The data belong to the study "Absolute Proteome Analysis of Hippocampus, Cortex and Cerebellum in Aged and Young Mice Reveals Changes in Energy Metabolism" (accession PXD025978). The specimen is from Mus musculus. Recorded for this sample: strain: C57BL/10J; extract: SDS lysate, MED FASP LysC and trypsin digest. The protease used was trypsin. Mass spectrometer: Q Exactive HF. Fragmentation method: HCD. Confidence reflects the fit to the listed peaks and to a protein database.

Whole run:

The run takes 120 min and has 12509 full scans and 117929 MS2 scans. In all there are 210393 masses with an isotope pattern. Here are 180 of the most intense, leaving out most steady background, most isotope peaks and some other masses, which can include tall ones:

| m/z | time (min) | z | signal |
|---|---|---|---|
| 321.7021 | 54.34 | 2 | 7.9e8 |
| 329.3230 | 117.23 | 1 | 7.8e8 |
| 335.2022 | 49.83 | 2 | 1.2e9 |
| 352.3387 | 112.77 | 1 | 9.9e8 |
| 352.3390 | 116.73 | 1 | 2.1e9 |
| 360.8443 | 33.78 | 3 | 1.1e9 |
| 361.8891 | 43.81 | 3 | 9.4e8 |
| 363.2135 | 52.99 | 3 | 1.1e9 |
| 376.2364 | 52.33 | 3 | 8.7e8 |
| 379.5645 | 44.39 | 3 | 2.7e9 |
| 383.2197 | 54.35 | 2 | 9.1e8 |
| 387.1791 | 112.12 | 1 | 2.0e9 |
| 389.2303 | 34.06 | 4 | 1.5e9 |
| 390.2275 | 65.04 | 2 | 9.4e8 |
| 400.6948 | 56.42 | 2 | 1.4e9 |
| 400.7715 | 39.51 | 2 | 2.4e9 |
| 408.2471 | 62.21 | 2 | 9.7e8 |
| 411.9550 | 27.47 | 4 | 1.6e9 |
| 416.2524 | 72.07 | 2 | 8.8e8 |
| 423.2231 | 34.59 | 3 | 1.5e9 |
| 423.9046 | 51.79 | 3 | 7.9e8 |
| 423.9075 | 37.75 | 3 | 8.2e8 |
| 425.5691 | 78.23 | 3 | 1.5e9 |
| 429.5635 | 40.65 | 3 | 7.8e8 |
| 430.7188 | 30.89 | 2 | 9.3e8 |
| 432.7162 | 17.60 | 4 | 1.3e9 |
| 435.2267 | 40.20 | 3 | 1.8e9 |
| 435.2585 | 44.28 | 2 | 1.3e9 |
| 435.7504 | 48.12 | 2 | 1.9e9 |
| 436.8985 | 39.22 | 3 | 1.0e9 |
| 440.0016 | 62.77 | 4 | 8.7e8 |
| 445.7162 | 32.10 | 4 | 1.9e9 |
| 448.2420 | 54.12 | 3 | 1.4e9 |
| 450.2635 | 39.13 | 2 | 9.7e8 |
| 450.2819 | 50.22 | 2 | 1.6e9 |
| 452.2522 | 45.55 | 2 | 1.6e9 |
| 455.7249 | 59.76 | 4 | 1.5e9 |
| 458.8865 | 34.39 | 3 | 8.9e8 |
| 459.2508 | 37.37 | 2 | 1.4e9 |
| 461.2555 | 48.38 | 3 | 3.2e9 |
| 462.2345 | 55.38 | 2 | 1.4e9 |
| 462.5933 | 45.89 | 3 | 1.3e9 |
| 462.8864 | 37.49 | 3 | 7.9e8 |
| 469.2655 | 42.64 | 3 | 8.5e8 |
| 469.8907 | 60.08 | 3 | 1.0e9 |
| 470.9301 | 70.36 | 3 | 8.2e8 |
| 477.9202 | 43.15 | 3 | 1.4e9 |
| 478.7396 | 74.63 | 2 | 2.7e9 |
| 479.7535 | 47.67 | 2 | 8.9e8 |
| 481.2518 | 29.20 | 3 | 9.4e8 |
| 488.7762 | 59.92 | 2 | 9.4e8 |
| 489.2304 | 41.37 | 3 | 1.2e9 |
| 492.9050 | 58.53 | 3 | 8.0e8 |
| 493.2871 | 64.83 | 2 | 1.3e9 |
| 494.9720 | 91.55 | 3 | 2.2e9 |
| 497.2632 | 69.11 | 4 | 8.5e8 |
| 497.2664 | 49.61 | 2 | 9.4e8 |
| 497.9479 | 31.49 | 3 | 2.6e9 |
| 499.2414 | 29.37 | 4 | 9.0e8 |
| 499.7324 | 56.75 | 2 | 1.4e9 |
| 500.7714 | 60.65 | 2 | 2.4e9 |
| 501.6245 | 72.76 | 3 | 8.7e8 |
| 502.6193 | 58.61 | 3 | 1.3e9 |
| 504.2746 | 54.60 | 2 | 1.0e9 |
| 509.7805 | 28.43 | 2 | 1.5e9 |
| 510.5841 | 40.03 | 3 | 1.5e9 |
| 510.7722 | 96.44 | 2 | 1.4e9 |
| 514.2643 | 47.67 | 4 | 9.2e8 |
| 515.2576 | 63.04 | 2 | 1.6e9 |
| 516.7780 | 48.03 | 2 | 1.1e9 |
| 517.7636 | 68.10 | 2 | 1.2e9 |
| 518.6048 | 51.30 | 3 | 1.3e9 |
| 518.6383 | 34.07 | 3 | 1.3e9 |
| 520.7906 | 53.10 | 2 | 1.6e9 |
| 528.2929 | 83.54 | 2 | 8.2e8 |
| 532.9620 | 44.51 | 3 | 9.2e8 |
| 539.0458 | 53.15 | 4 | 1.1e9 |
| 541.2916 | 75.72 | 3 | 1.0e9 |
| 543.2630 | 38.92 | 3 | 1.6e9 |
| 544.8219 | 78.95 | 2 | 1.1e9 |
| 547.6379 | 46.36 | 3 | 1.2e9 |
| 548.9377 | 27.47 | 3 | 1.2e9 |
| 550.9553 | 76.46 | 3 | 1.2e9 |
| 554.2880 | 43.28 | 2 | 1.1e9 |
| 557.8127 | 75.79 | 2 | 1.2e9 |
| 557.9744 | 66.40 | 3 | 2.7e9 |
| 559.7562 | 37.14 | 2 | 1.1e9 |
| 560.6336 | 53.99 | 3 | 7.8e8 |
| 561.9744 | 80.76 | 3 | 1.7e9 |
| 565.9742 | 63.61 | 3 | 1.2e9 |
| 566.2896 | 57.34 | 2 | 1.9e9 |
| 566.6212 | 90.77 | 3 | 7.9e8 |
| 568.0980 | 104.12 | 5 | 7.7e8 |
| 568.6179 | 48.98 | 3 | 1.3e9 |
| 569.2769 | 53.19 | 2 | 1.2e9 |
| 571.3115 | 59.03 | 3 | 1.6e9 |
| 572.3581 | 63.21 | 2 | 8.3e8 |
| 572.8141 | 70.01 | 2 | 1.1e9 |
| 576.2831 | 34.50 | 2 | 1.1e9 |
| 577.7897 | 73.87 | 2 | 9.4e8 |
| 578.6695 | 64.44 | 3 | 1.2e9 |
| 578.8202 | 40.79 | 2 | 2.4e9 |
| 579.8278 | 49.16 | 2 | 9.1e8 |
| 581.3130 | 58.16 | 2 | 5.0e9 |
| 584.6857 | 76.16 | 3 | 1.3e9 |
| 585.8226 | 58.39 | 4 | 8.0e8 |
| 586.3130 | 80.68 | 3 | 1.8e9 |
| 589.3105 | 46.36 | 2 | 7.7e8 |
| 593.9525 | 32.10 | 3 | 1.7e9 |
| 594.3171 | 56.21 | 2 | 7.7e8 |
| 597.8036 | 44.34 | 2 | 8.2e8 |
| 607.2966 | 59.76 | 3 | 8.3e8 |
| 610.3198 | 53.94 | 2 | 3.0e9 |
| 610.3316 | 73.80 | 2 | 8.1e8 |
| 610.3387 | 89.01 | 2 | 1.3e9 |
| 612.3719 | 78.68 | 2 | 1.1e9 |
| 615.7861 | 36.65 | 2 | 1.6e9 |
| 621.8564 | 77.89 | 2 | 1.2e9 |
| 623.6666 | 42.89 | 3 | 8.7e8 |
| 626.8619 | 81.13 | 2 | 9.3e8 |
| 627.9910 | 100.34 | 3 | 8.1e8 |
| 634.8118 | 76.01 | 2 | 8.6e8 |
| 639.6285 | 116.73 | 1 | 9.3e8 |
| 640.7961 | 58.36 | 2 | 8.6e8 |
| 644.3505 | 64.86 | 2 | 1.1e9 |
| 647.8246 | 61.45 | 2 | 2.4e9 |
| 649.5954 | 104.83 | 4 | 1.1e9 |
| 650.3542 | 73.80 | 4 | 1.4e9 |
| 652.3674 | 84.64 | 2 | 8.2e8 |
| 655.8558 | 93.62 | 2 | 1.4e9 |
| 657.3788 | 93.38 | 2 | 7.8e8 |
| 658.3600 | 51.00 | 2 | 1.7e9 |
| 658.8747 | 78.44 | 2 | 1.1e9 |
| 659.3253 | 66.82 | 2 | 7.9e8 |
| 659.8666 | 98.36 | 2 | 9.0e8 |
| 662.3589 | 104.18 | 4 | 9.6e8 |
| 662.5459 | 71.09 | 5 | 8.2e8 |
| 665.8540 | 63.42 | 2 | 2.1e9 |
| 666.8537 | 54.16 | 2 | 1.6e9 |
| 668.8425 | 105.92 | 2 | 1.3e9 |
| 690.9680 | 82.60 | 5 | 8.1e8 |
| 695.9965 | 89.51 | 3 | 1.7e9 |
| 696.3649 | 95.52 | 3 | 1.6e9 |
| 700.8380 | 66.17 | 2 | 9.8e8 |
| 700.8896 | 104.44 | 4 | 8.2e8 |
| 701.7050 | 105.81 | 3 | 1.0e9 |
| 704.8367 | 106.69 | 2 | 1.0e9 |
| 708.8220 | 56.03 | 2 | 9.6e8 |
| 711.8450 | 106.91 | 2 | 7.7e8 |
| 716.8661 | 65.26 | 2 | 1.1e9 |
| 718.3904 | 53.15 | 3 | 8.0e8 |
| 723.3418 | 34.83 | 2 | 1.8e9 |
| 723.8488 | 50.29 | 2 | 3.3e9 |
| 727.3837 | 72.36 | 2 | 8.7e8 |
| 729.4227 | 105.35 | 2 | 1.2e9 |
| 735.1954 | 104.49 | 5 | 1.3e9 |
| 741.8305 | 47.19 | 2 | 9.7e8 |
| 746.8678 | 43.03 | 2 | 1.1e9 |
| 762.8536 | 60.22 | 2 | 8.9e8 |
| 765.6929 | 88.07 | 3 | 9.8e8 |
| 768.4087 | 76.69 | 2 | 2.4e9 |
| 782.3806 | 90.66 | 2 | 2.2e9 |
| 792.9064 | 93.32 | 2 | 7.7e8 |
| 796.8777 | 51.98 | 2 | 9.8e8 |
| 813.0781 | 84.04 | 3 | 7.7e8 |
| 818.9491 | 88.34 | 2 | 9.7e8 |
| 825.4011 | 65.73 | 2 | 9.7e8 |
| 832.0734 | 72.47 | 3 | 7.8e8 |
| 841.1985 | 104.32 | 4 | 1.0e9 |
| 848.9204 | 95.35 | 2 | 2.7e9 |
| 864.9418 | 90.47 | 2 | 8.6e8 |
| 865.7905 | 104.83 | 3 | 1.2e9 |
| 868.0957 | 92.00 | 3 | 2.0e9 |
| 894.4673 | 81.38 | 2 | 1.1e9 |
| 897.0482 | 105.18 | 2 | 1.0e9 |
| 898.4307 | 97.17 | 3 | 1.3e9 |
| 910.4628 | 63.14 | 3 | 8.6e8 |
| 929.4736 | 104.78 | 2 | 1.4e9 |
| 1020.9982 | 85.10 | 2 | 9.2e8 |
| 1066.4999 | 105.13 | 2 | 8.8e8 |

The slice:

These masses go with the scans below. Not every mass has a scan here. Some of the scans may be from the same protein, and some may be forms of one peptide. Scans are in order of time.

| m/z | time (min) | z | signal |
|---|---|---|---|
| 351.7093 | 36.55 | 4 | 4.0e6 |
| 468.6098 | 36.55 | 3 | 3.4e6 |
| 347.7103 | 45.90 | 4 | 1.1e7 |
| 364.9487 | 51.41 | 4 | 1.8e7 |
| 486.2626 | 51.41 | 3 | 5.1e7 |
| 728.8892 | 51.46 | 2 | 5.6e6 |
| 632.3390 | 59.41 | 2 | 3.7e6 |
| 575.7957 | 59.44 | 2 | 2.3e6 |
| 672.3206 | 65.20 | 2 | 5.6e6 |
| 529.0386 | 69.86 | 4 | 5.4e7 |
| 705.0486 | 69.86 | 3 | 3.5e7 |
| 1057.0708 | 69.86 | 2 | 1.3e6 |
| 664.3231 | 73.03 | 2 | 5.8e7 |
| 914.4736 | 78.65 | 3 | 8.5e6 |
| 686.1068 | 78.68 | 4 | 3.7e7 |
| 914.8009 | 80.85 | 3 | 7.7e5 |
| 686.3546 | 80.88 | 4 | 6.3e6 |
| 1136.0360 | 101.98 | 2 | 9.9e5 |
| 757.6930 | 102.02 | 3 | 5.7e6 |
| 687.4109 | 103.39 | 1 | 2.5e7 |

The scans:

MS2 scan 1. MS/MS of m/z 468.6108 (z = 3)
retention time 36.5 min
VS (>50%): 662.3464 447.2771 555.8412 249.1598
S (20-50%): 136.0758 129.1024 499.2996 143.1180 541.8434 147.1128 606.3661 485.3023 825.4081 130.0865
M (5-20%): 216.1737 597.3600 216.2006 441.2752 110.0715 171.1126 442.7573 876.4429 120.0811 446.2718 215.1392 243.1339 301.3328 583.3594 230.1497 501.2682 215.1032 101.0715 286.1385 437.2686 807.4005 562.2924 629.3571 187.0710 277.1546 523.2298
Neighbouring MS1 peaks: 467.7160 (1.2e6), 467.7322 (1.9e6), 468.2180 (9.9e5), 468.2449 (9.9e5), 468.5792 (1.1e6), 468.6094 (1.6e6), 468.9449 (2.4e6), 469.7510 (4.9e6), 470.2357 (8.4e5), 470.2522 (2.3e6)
Explained peaks:
mz,ion
447.2771,precursor-CH4SO+++
555.8412,b11++
129.1024,y1-H2O+
499.2996,b10++
147.1128,y1+
130.0865,y1-NH3+
442.7573,b9++
230.1497,y2-CH4SO+
629.3571,b12++
Putative peptide: GRVSGSRLAILM(ox)K [90%]

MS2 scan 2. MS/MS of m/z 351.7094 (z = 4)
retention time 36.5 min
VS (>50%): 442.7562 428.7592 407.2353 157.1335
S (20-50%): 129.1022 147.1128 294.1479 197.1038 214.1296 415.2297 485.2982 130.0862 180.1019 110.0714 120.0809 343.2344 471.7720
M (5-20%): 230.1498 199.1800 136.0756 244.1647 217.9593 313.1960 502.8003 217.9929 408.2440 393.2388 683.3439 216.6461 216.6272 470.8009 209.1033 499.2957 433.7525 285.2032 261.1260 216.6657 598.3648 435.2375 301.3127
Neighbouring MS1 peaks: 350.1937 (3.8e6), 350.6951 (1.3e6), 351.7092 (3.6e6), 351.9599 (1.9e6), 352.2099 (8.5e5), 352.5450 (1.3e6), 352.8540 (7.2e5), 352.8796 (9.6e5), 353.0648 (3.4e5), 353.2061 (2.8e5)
Same neutral mass as scan 1, in a different charge state and at about the same time. Shared peaks include scan 1's b9++, b10++ and y1+.
Explained peaks:
mz,ion
442.7562,b9++
407.2353,y3+
129.1022,y1-H2O+
147.1128,y1+
294.1479,y2+
197.1038,b2-NH3+
214.1296,b2+
130.0862,y1-NH3+
343.2344,y3-CH4SO+
230.1498,y2-CH4SO+
313.1960,b3+
502.8003,y9++
470.8009,y9-CH4SO++
499.2957,b10++
433.7525,b9-H2O++
285.2032,a3+
261.1260,int. LM(ox)
Putative peptide: GRVSGSRLAILM(ox)K [99%]

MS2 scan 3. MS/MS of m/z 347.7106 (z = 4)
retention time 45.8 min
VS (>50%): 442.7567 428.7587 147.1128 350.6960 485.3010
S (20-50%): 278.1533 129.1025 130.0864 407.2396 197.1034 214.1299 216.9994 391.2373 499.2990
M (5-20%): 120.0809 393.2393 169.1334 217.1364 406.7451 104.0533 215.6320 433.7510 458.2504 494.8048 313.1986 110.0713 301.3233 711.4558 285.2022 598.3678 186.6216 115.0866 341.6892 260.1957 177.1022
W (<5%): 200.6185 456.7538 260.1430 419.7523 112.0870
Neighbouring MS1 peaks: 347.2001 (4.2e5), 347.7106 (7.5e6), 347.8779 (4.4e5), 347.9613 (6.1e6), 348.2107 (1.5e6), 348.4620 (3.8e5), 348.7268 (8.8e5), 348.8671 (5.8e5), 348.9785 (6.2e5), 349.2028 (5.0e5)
Against scan 2, this peptide measures about 16.00 Da lighter. Recurring here: that scan's b2+, b3+, b9++, b10++ and y1+. Shifted by that mass, divided by the ion's charge: that scan's y2+ to 278.1533, y3+ to 391.2373, y9++ to 494.8048.
Explained peaks:
mz,ion
442.7567,b9++
147.1128,y1+
350.6960,b7++
278.1533,y2+
129.1025,y1-H2O+
130.0864,y1-NH3+
407.2396,b8++
197.1034,b2-NH3+
214.1299,b2+
391.2373,y3+
499.2990,b10++
104.0533,imm(M)
433.7510,b9-H2O++
494.8048,y9++
313.1986,b3+
285.2022,a3+
341.6892,b7-H2O++
200.6185,b4++
260.1430,y2-H2O+
112.0870,imm(R-NH3)
Putative peptide: GRVSGSRLAILMK [99%]

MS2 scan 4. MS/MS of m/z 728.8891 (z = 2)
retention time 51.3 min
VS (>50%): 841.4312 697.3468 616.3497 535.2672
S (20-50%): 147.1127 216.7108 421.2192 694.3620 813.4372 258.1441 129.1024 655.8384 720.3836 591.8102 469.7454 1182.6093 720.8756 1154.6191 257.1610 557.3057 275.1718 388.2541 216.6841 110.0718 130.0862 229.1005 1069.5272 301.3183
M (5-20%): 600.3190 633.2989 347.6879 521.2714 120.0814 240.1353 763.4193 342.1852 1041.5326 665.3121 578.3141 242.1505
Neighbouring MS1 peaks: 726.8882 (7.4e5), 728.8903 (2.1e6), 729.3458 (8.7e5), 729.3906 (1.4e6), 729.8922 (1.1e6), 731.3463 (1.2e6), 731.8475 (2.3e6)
Explained peaks:
mz,ion
841.4312,b7+
616.3497,y5+
535.2672,b9++
147.1127,y1+
421.2192,b7++
694.3620,b6+
813.4372,a7+
258.1441,y2-NH3+
129.1024,y1-H2O+
655.8384,b11++
720.3836,precursor-NH3++
591.8102,b10++
469.7454,b8++
1182.6093,b10+
1154.6191,a10+
257.1610,y2-H2O+
557.3057,b5+
275.1718,y2+
388.2541,y3+
110.0718,imm(H)
130.0862,y1-NH3+
229.1005,int. PM
1069.5272,b9+
347.6879,b6++
120.0814,imm(F)
763.4193,y6+
342.1852,int. PML
1041.5326,a9+
242.1505,int. LQ
Putative peptide: SRALEHFPMLQK [99%]

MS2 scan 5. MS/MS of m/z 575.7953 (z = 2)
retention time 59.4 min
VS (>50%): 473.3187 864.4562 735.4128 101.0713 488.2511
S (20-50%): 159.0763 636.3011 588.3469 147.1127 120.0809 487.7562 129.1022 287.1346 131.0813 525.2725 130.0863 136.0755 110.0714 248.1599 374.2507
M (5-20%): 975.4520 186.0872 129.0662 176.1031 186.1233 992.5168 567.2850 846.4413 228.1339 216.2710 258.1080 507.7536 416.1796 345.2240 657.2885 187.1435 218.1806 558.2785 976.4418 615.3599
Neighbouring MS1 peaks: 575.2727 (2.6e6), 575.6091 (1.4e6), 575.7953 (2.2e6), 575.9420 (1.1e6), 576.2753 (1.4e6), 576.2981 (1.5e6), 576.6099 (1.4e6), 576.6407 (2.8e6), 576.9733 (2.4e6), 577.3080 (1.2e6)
Explained peaks:
mz,ion
473.3187,y4+
864.4562,y7+
735.4128,y6+
101.0713,imm(Q)
488.2511,y8-NH3++
159.0763,b2+
588.3469,y5+
147.1127,y1+
120.0809,imm(F)
487.7562,y8-H2O++
129.1022,y1-H2O+
287.1346,b3+
131.0813,a2+
525.2725,y9++
130.0863,y1-NH3+
374.2507,y3+
186.0872,int. GQ
992.5168,y8+
567.2850,precursor-NH3++
846.4413,y7-H2O+
258.1080,int. QE
416.1796,b4+
Putative peptide: TGQEFDVRAK [99%]

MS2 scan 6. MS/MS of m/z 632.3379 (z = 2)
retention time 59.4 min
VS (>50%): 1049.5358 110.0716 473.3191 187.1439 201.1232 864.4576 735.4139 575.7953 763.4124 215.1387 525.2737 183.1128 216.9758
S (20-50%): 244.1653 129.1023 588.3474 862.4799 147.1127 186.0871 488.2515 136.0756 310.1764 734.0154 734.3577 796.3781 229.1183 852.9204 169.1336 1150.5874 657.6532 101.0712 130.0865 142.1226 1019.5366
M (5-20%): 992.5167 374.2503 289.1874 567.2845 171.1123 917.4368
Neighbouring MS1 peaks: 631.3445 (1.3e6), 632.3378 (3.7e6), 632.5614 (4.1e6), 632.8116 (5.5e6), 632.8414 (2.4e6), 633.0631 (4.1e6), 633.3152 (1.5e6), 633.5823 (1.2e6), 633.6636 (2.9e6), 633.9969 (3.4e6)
Relative to scan 5, the neutral mass is about 113.09 Da heavier. The two peak together, so the shorter may have broken off the longer in the ion source. Recurring here: scan 5's y1+, y3+, y4+, y5+, y6+, y7+, y8+ and y9++.
Explained peaks:
mz,ion
1049.5358,y9+
473.3191,y4+
187.1439,a2+
201.1232,y2-NH3+
864.4576,y7+
735.4139,y6+
575.7953,y10++
215.1387,b2+
525.2737,y9++
244.1653,a3+
129.1023,y1-H2O+
588.3474,y5+
147.1127,y1+
186.0871,int. GQ
488.2515,y8-NH3++
1150.5874,y10+
101.0712,imm(Q)
130.0865,y1-NH3+
992.5167,y8+
374.2503,y3+
567.2845,y10-NH3++
Putative peptide: LTGQEFDVRAK [99%]

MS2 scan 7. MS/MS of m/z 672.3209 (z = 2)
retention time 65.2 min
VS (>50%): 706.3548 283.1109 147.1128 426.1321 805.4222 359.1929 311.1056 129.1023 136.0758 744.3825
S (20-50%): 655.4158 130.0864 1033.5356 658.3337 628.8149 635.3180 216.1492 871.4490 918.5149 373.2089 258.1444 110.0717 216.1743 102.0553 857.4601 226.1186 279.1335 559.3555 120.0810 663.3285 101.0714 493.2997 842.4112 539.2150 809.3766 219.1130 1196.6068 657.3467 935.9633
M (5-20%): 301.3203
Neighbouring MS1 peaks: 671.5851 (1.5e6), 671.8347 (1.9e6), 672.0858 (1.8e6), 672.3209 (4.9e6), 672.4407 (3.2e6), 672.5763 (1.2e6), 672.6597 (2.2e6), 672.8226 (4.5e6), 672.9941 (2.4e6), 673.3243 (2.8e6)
Explained peaks:
mz,ion
706.3548,y7+
283.1109,a2+
147.1128,y1+
426.1321,b3+
805.4222,y8+
311.1056,b2+
129.1023,y1-H2O+
136.0758,imm(Y)
130.0864,y1-NH3+
1033.5356,y10+
635.3180,y6+
918.5149,y9+
101.0714,imm(Q)
539.2150,b4+
1196.6068,y11+
Putative peptide: M(ox)YDLVAGSQCLK [99%]

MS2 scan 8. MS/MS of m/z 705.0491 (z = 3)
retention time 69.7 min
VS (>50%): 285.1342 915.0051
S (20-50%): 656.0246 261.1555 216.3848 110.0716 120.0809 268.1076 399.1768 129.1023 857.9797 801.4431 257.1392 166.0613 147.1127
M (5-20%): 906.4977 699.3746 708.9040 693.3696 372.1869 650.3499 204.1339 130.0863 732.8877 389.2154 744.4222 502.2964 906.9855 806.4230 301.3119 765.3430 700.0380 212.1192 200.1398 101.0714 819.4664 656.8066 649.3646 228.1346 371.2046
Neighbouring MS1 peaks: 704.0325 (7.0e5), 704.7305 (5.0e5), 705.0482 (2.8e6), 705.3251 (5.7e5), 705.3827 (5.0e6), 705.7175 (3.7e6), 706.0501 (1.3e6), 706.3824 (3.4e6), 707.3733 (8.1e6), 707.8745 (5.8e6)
Explained peaks:
mz,ion
285.1342,b2+
915.0051,y18++
656.0246,y19+++
261.1555,y3+
110.0716,imm(H)
120.0809,imm(F)
399.1768,b3+
129.1023,y1-H2O+
857.9797,y17++
801.4431,y16++
257.1392,a2+
147.1127,y1+
906.4977,y18-NH3++
699.3746,precursor-NH3+++
708.9040,y14++
372.1869,y4-NH3+
204.1339,y2+
130.0863,y1-NH3+
732.8877,b14++
389.2154,y4+
744.4222,y15++
502.2964,y5+
806.4230,b15++
200.1398,int. NL-CO
101.0714,imm(Q)
819.4664,y8+
649.3646,y6+
228.1346,int. NL
371.2046,y4-H2O+
Putative peptide: FHNLNAGPSRTVGLFLQGGK [99%]

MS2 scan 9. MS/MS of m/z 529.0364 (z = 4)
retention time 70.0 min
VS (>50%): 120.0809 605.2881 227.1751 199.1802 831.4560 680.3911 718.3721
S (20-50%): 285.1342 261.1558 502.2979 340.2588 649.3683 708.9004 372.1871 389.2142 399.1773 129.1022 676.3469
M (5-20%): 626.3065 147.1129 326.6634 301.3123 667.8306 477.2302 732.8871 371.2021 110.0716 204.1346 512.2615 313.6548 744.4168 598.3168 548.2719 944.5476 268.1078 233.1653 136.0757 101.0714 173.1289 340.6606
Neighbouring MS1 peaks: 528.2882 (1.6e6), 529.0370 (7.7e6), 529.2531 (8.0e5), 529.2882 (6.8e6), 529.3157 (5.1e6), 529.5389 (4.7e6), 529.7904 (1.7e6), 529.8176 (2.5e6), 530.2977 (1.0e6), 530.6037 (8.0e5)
Same neutral mass as scan 8, in a different charge state and at about the same time. Recurring here: that scan's y1+, y2+, y3+, y4+, y5+, y6+, y14++ and y15++.
Explained peaks:
mz,ion
120.0809,imm(F)
680.3911,y13++
285.1342,b2+
261.1558,y3+
502.2979,y5+
649.3683,y6+
708.9004,y14++
372.1871,y4-NH3+
389.2142,y4+
399.1773,b3+
129.1022,y1-H2O+
676.3469,b13++
626.3065,b5+
147.1129,y1+
667.8306,b13-NH3++
732.8871,b14++
371.2021,y4-H2O+
110.0716,imm(H)
204.1346,y2+
512.2615,b4+
313.6548,b5++
744.4168,y15++
101.0714,imm(Q)
340.6606,b6-NH3++
Putative peptide: FHNLNAGPSRTVGLFLQGGK [99%]

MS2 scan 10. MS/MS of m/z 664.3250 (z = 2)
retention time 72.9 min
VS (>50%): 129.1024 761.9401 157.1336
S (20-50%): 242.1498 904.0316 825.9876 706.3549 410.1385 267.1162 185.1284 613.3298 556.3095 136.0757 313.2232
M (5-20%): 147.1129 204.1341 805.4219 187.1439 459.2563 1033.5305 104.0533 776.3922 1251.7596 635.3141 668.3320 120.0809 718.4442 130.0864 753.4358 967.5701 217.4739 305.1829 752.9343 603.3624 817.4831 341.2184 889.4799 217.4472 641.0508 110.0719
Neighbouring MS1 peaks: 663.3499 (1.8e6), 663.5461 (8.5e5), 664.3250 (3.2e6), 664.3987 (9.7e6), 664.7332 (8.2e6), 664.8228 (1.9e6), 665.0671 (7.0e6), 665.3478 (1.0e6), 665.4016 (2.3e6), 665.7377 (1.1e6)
Against scan 7, the neutral mass is about 15.99 Da lighter. Recurring here: that scan's y1+, y6+, y7+, y8+ and y10+. Shifted by that mass: scan 7's b3+ to 410.1385.
Explained peaks:
mz,ion
129.1024,y1-H2O+
706.3549,y7+
410.1385,b3+
267.1162,a2+
136.0757,imm(Y)
147.1129,y1+
805.4219,y8+
1033.5305,y10+
104.0533,imm(M)
635.3141,y6+
130.0864,y1-NH3+
Putative peptide: MYDLVAGSQCLK [99%]
Looks chimeric with: AIGVKPPRGILLYGPPGTGK [z=3] - b2+ 185.1284, y2+ 204.1341, b3+ 242.1498, y3+ 305.1829, b4+ 341.2184, y5+ 459.2563, y6+ 556.3095, y7+ 613.3298, y8+ 776.3922, y9+ 889.4799

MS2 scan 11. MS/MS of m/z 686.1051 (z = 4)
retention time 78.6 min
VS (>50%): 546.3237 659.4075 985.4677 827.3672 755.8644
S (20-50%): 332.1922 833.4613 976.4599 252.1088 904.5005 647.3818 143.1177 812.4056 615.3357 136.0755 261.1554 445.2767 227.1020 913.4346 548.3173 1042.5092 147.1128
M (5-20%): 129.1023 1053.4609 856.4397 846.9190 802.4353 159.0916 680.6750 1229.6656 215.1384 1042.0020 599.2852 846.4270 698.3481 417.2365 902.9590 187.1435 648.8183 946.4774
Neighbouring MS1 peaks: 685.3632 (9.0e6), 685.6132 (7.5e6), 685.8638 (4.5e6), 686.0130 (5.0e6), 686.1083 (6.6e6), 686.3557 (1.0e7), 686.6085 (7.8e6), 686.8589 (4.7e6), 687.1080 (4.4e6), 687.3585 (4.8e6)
Explained peaks:
mz,ion
546.3237,y6+
659.4075,y7+
985.4677,b19++
755.8644,b14++
332.1922,y4+
976.4599,b19-H2O++
812.4056,b15++
261.1554,y3+
445.2767,y5+
913.4346,b17++
1042.5092,b20++ isotope
147.1128,y1+
129.1023,y1-H2O+
846.9190,b16-H2O++
215.1384,int. IT
1042.0020,b20++
599.2852,b11++
698.3481,b13++
187.1435,int. IT-CO
648.8183,b12++
Putative peptide: SADTQSISRNHVVDISDSGLITIAGGK [99%]
Looks chimeric with: NHIEDFAPEVAWVTRSGK [z=3] - b2+ 252.1088, y5+ 548.3173, y6+ 647.3818, b7+ 827.3672, y7+ 833.4613, y8+ 904.5005, b9+ 1053.4609, y11+ 1229.6656

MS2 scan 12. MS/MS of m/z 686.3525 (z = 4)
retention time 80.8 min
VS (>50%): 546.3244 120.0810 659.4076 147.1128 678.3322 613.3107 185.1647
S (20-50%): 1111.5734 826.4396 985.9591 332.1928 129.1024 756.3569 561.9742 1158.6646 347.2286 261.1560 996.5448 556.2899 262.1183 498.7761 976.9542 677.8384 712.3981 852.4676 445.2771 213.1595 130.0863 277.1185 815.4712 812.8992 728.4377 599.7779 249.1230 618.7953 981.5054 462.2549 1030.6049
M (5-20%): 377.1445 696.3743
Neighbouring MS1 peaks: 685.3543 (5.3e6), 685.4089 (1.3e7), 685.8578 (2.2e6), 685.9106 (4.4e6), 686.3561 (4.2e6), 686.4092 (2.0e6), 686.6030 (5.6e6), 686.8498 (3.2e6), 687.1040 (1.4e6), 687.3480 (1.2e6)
Compared with scan 11, the neutral mass is about 0.99 Da heavier. The peaks in common include that scan's y1+, y3+, y4+, y5+, y6+ and y7+. Moved by the same mass, divided by the ion's charge: that scan's b11++ to 599.7779, b14++ to 756.3569, b15++ to 812.8992, b19++ to 985.9591.
Explained peaks:
mz,ion
546.3244,y6+
659.4076,y7+
147.1128,y1+
985.9591,b19++
332.1928,y4+
129.1024,y1-H2O+
756.3569,b14++
261.1560,y3+
976.9542,b19-H2O++
445.2771,y5+
130.0863,y1-NH3+
812.8992,b15++
599.7779,b11++
Putative peptide: SADTQSISRN(deam)HVVDISDSGLITIAGGK [80%]; alternatively SADTQ(deam)SISRNHVVDISDSGLITIAGGK [10%]

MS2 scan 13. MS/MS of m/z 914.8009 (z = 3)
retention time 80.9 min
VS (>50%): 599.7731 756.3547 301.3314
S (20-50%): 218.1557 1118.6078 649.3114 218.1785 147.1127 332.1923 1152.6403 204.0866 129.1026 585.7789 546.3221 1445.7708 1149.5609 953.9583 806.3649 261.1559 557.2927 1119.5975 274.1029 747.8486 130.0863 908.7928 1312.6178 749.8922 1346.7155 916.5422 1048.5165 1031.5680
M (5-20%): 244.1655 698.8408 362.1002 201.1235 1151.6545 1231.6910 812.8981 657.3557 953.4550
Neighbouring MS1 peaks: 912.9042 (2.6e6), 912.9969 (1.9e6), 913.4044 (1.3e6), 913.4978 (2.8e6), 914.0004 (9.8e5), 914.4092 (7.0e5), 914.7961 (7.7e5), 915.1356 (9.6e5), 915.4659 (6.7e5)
Relative to scan 11, the neutral mass is about 0.99 Da heavier. Recurring here: that scan's y1+, y3+, y4+ and y6+. Moved by the same mass, divided by the ion's charge: scan 11's b11++ to 599.7731, b12++ to 649.3114, b13++ to 698.8408, b14++ to 756.3547, b15++ to 812.8981.
Explained peaks:
mz,ion
599.7731,b11++
756.3547,b14++
1118.6078,y12+
649.3114,b12++
147.1127,y1+
332.1923,y4+
129.1026,y1-H2O+
546.3221,y6+
1445.7708,y15+
1149.5609,b22++
261.1559,y3+
274.1029,b3+
747.8486,b14-NH3++
130.0863,y1-NH3+
908.7928,precursor-H2O+++
1346.7155,y14+
916.5422,y10+
1031.5680,y11+
698.8408,b13++
201.1235,int. SI
1231.6910,y13+
812.8981,b15++
Putative peptide: SADTQSISRN(deam)HVVDISDSGLITIAGGK [75%]; alternatively SADTQ(deam)SISRNHVVDISDSGLITIAGGK [10%]

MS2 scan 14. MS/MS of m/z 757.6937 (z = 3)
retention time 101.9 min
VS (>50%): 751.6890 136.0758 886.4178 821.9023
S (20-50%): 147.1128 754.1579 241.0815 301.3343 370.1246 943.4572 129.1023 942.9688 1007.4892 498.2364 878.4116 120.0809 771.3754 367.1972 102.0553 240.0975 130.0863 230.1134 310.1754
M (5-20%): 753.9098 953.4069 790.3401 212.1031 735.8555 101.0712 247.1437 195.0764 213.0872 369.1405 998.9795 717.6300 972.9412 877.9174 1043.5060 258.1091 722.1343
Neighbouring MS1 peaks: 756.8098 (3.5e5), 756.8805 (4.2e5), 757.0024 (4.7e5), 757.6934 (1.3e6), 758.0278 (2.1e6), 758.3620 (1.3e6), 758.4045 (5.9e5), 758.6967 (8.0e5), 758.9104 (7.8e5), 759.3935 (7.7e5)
Explained peaks:
mz,ion
751.6890,precursor-H2O+++
136.0758,imm(Y)
886.4178,y14++
821.9023,y13++
147.1128,y1+
241.0815,b2-NH3+
370.1246,b3-NH3+
129.1023,y1-H2O+
942.9688,y15++
1007.4892,y16++
498.2364,y4+
878.4116,b14-H2O++
120.0809,imm(F)
771.3754,y12++
367.1972,y3+
102.0553,imm(E)
240.0975,b2-H2O+
130.0863,y1-NH3+
230.1134,a2+
310.1754,y2+
953.4069,y7+
790.3401,y6+
735.8555,y11++
101.0712,a1+
369.1405,b3-H2O+
998.9795,y16-NH3++
972.9412,b16-NH3++
877.9174,y14-NH3++
258.1091,b2+
Putative peptide: QEELETATRFLYYEMGYK [99%]

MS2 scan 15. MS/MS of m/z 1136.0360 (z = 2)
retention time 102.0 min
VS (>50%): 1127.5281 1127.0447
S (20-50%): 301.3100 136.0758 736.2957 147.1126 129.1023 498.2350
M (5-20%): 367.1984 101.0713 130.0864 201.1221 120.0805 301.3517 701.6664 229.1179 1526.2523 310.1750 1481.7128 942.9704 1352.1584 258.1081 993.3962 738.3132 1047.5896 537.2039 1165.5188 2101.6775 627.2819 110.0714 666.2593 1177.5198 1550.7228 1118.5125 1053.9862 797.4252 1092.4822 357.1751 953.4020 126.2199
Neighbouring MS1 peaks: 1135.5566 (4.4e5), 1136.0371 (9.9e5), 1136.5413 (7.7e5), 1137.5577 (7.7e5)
The same neutral mass as scan 14, at another charge and at about the same time. Shared peaks include scan 14's b2+, y1+, y2+, y3+, y4+, y7+ and y15++.
Explained peaks:
mz,ion
1127.5281,precursor-NH3++
1127.0447,precursor-H2O++
136.0758,imm(Y)
147.1126,y1+
129.1023,y1-H2O+
498.2350,y4+
367.1984,y3+
101.0713,a1+
130.0864,y1-NH3+
120.0805,imm(F)
310.1750,y2+
1481.7128,b12+
942.9704,y15++
258.1081,b2+
627.2819,y5+
1053.9862,b17-H2O++
953.4020,y7+
Putative peptide: QEELETATRFLYYEMGYK [99%]

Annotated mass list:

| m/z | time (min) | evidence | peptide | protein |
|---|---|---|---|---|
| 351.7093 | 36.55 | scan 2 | GRVSGSRLAILM(ox)K | Gpd2 |
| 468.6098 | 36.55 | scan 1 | GRVSGSRLAILM(ox)K | Gpd2 |
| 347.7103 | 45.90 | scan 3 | GRVSGSRLAILMK | Gpd2 |
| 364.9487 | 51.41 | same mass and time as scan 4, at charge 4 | SRALEHFPMLQK | Gpd2 |
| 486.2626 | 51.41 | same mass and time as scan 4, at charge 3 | SRALEHFPMLQK | Gpd2 |
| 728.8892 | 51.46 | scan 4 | SRALEHFPMLQK | Gpd2 |
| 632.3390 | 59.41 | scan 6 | LTGQEFDVRAK | Gpd2 |
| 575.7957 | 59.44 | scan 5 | TGQEFDVRAK | Gpd2 |
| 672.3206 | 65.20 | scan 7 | M(ox)YDLVAGSQCLK | Gpd2 |
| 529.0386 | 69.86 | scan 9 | FHNLNAGPSRTVGLFLQGGK | Gpd2 |
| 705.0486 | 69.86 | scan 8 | FHNLNAGPSRTVGLFLQGGK | Gpd2 |
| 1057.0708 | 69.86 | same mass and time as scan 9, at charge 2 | FHNLNAGPSRTVGLFLQGGK | Gpd2 |
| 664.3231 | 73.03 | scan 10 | MYDLVAGSQCLK | Gpd2 |
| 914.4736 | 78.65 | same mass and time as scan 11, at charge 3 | SADTQSISRNHVVDISDSGLITIAGGK | Gpd2 |
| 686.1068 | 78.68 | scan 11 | SADTQSISRNHVVDISDSGLITIAGGK | Gpd2 |
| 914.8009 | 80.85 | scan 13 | SADTQSISRN(deam)HVVDISDSGLITIAGGK (site uncertain) | Gpd2 |
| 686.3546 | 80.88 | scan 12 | SADTQSISRN(deam)HVVDISDSGLITIAGGK (site uncertain) | Gpd2 |
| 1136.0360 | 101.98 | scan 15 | QEELETATRFLYYEMGYK | Gpd2 |
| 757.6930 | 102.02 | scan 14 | QEELETATRFLYYEMGYK | Gpd2 |
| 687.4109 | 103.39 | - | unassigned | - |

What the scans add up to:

- Scans 1, 2, 3, 4, 5, 6, 7, 8, 9, 10, 11, 12, 13, 14 and 15: 8 peptides of Glycerol-3-phosphate dehydrogenase, mitochondrial (Gpd2, Q64521). These scans cover residues 179-190, 198-209, 274-284, 410-436, 454-473, 589-606 and 694-706 of its 727 residues.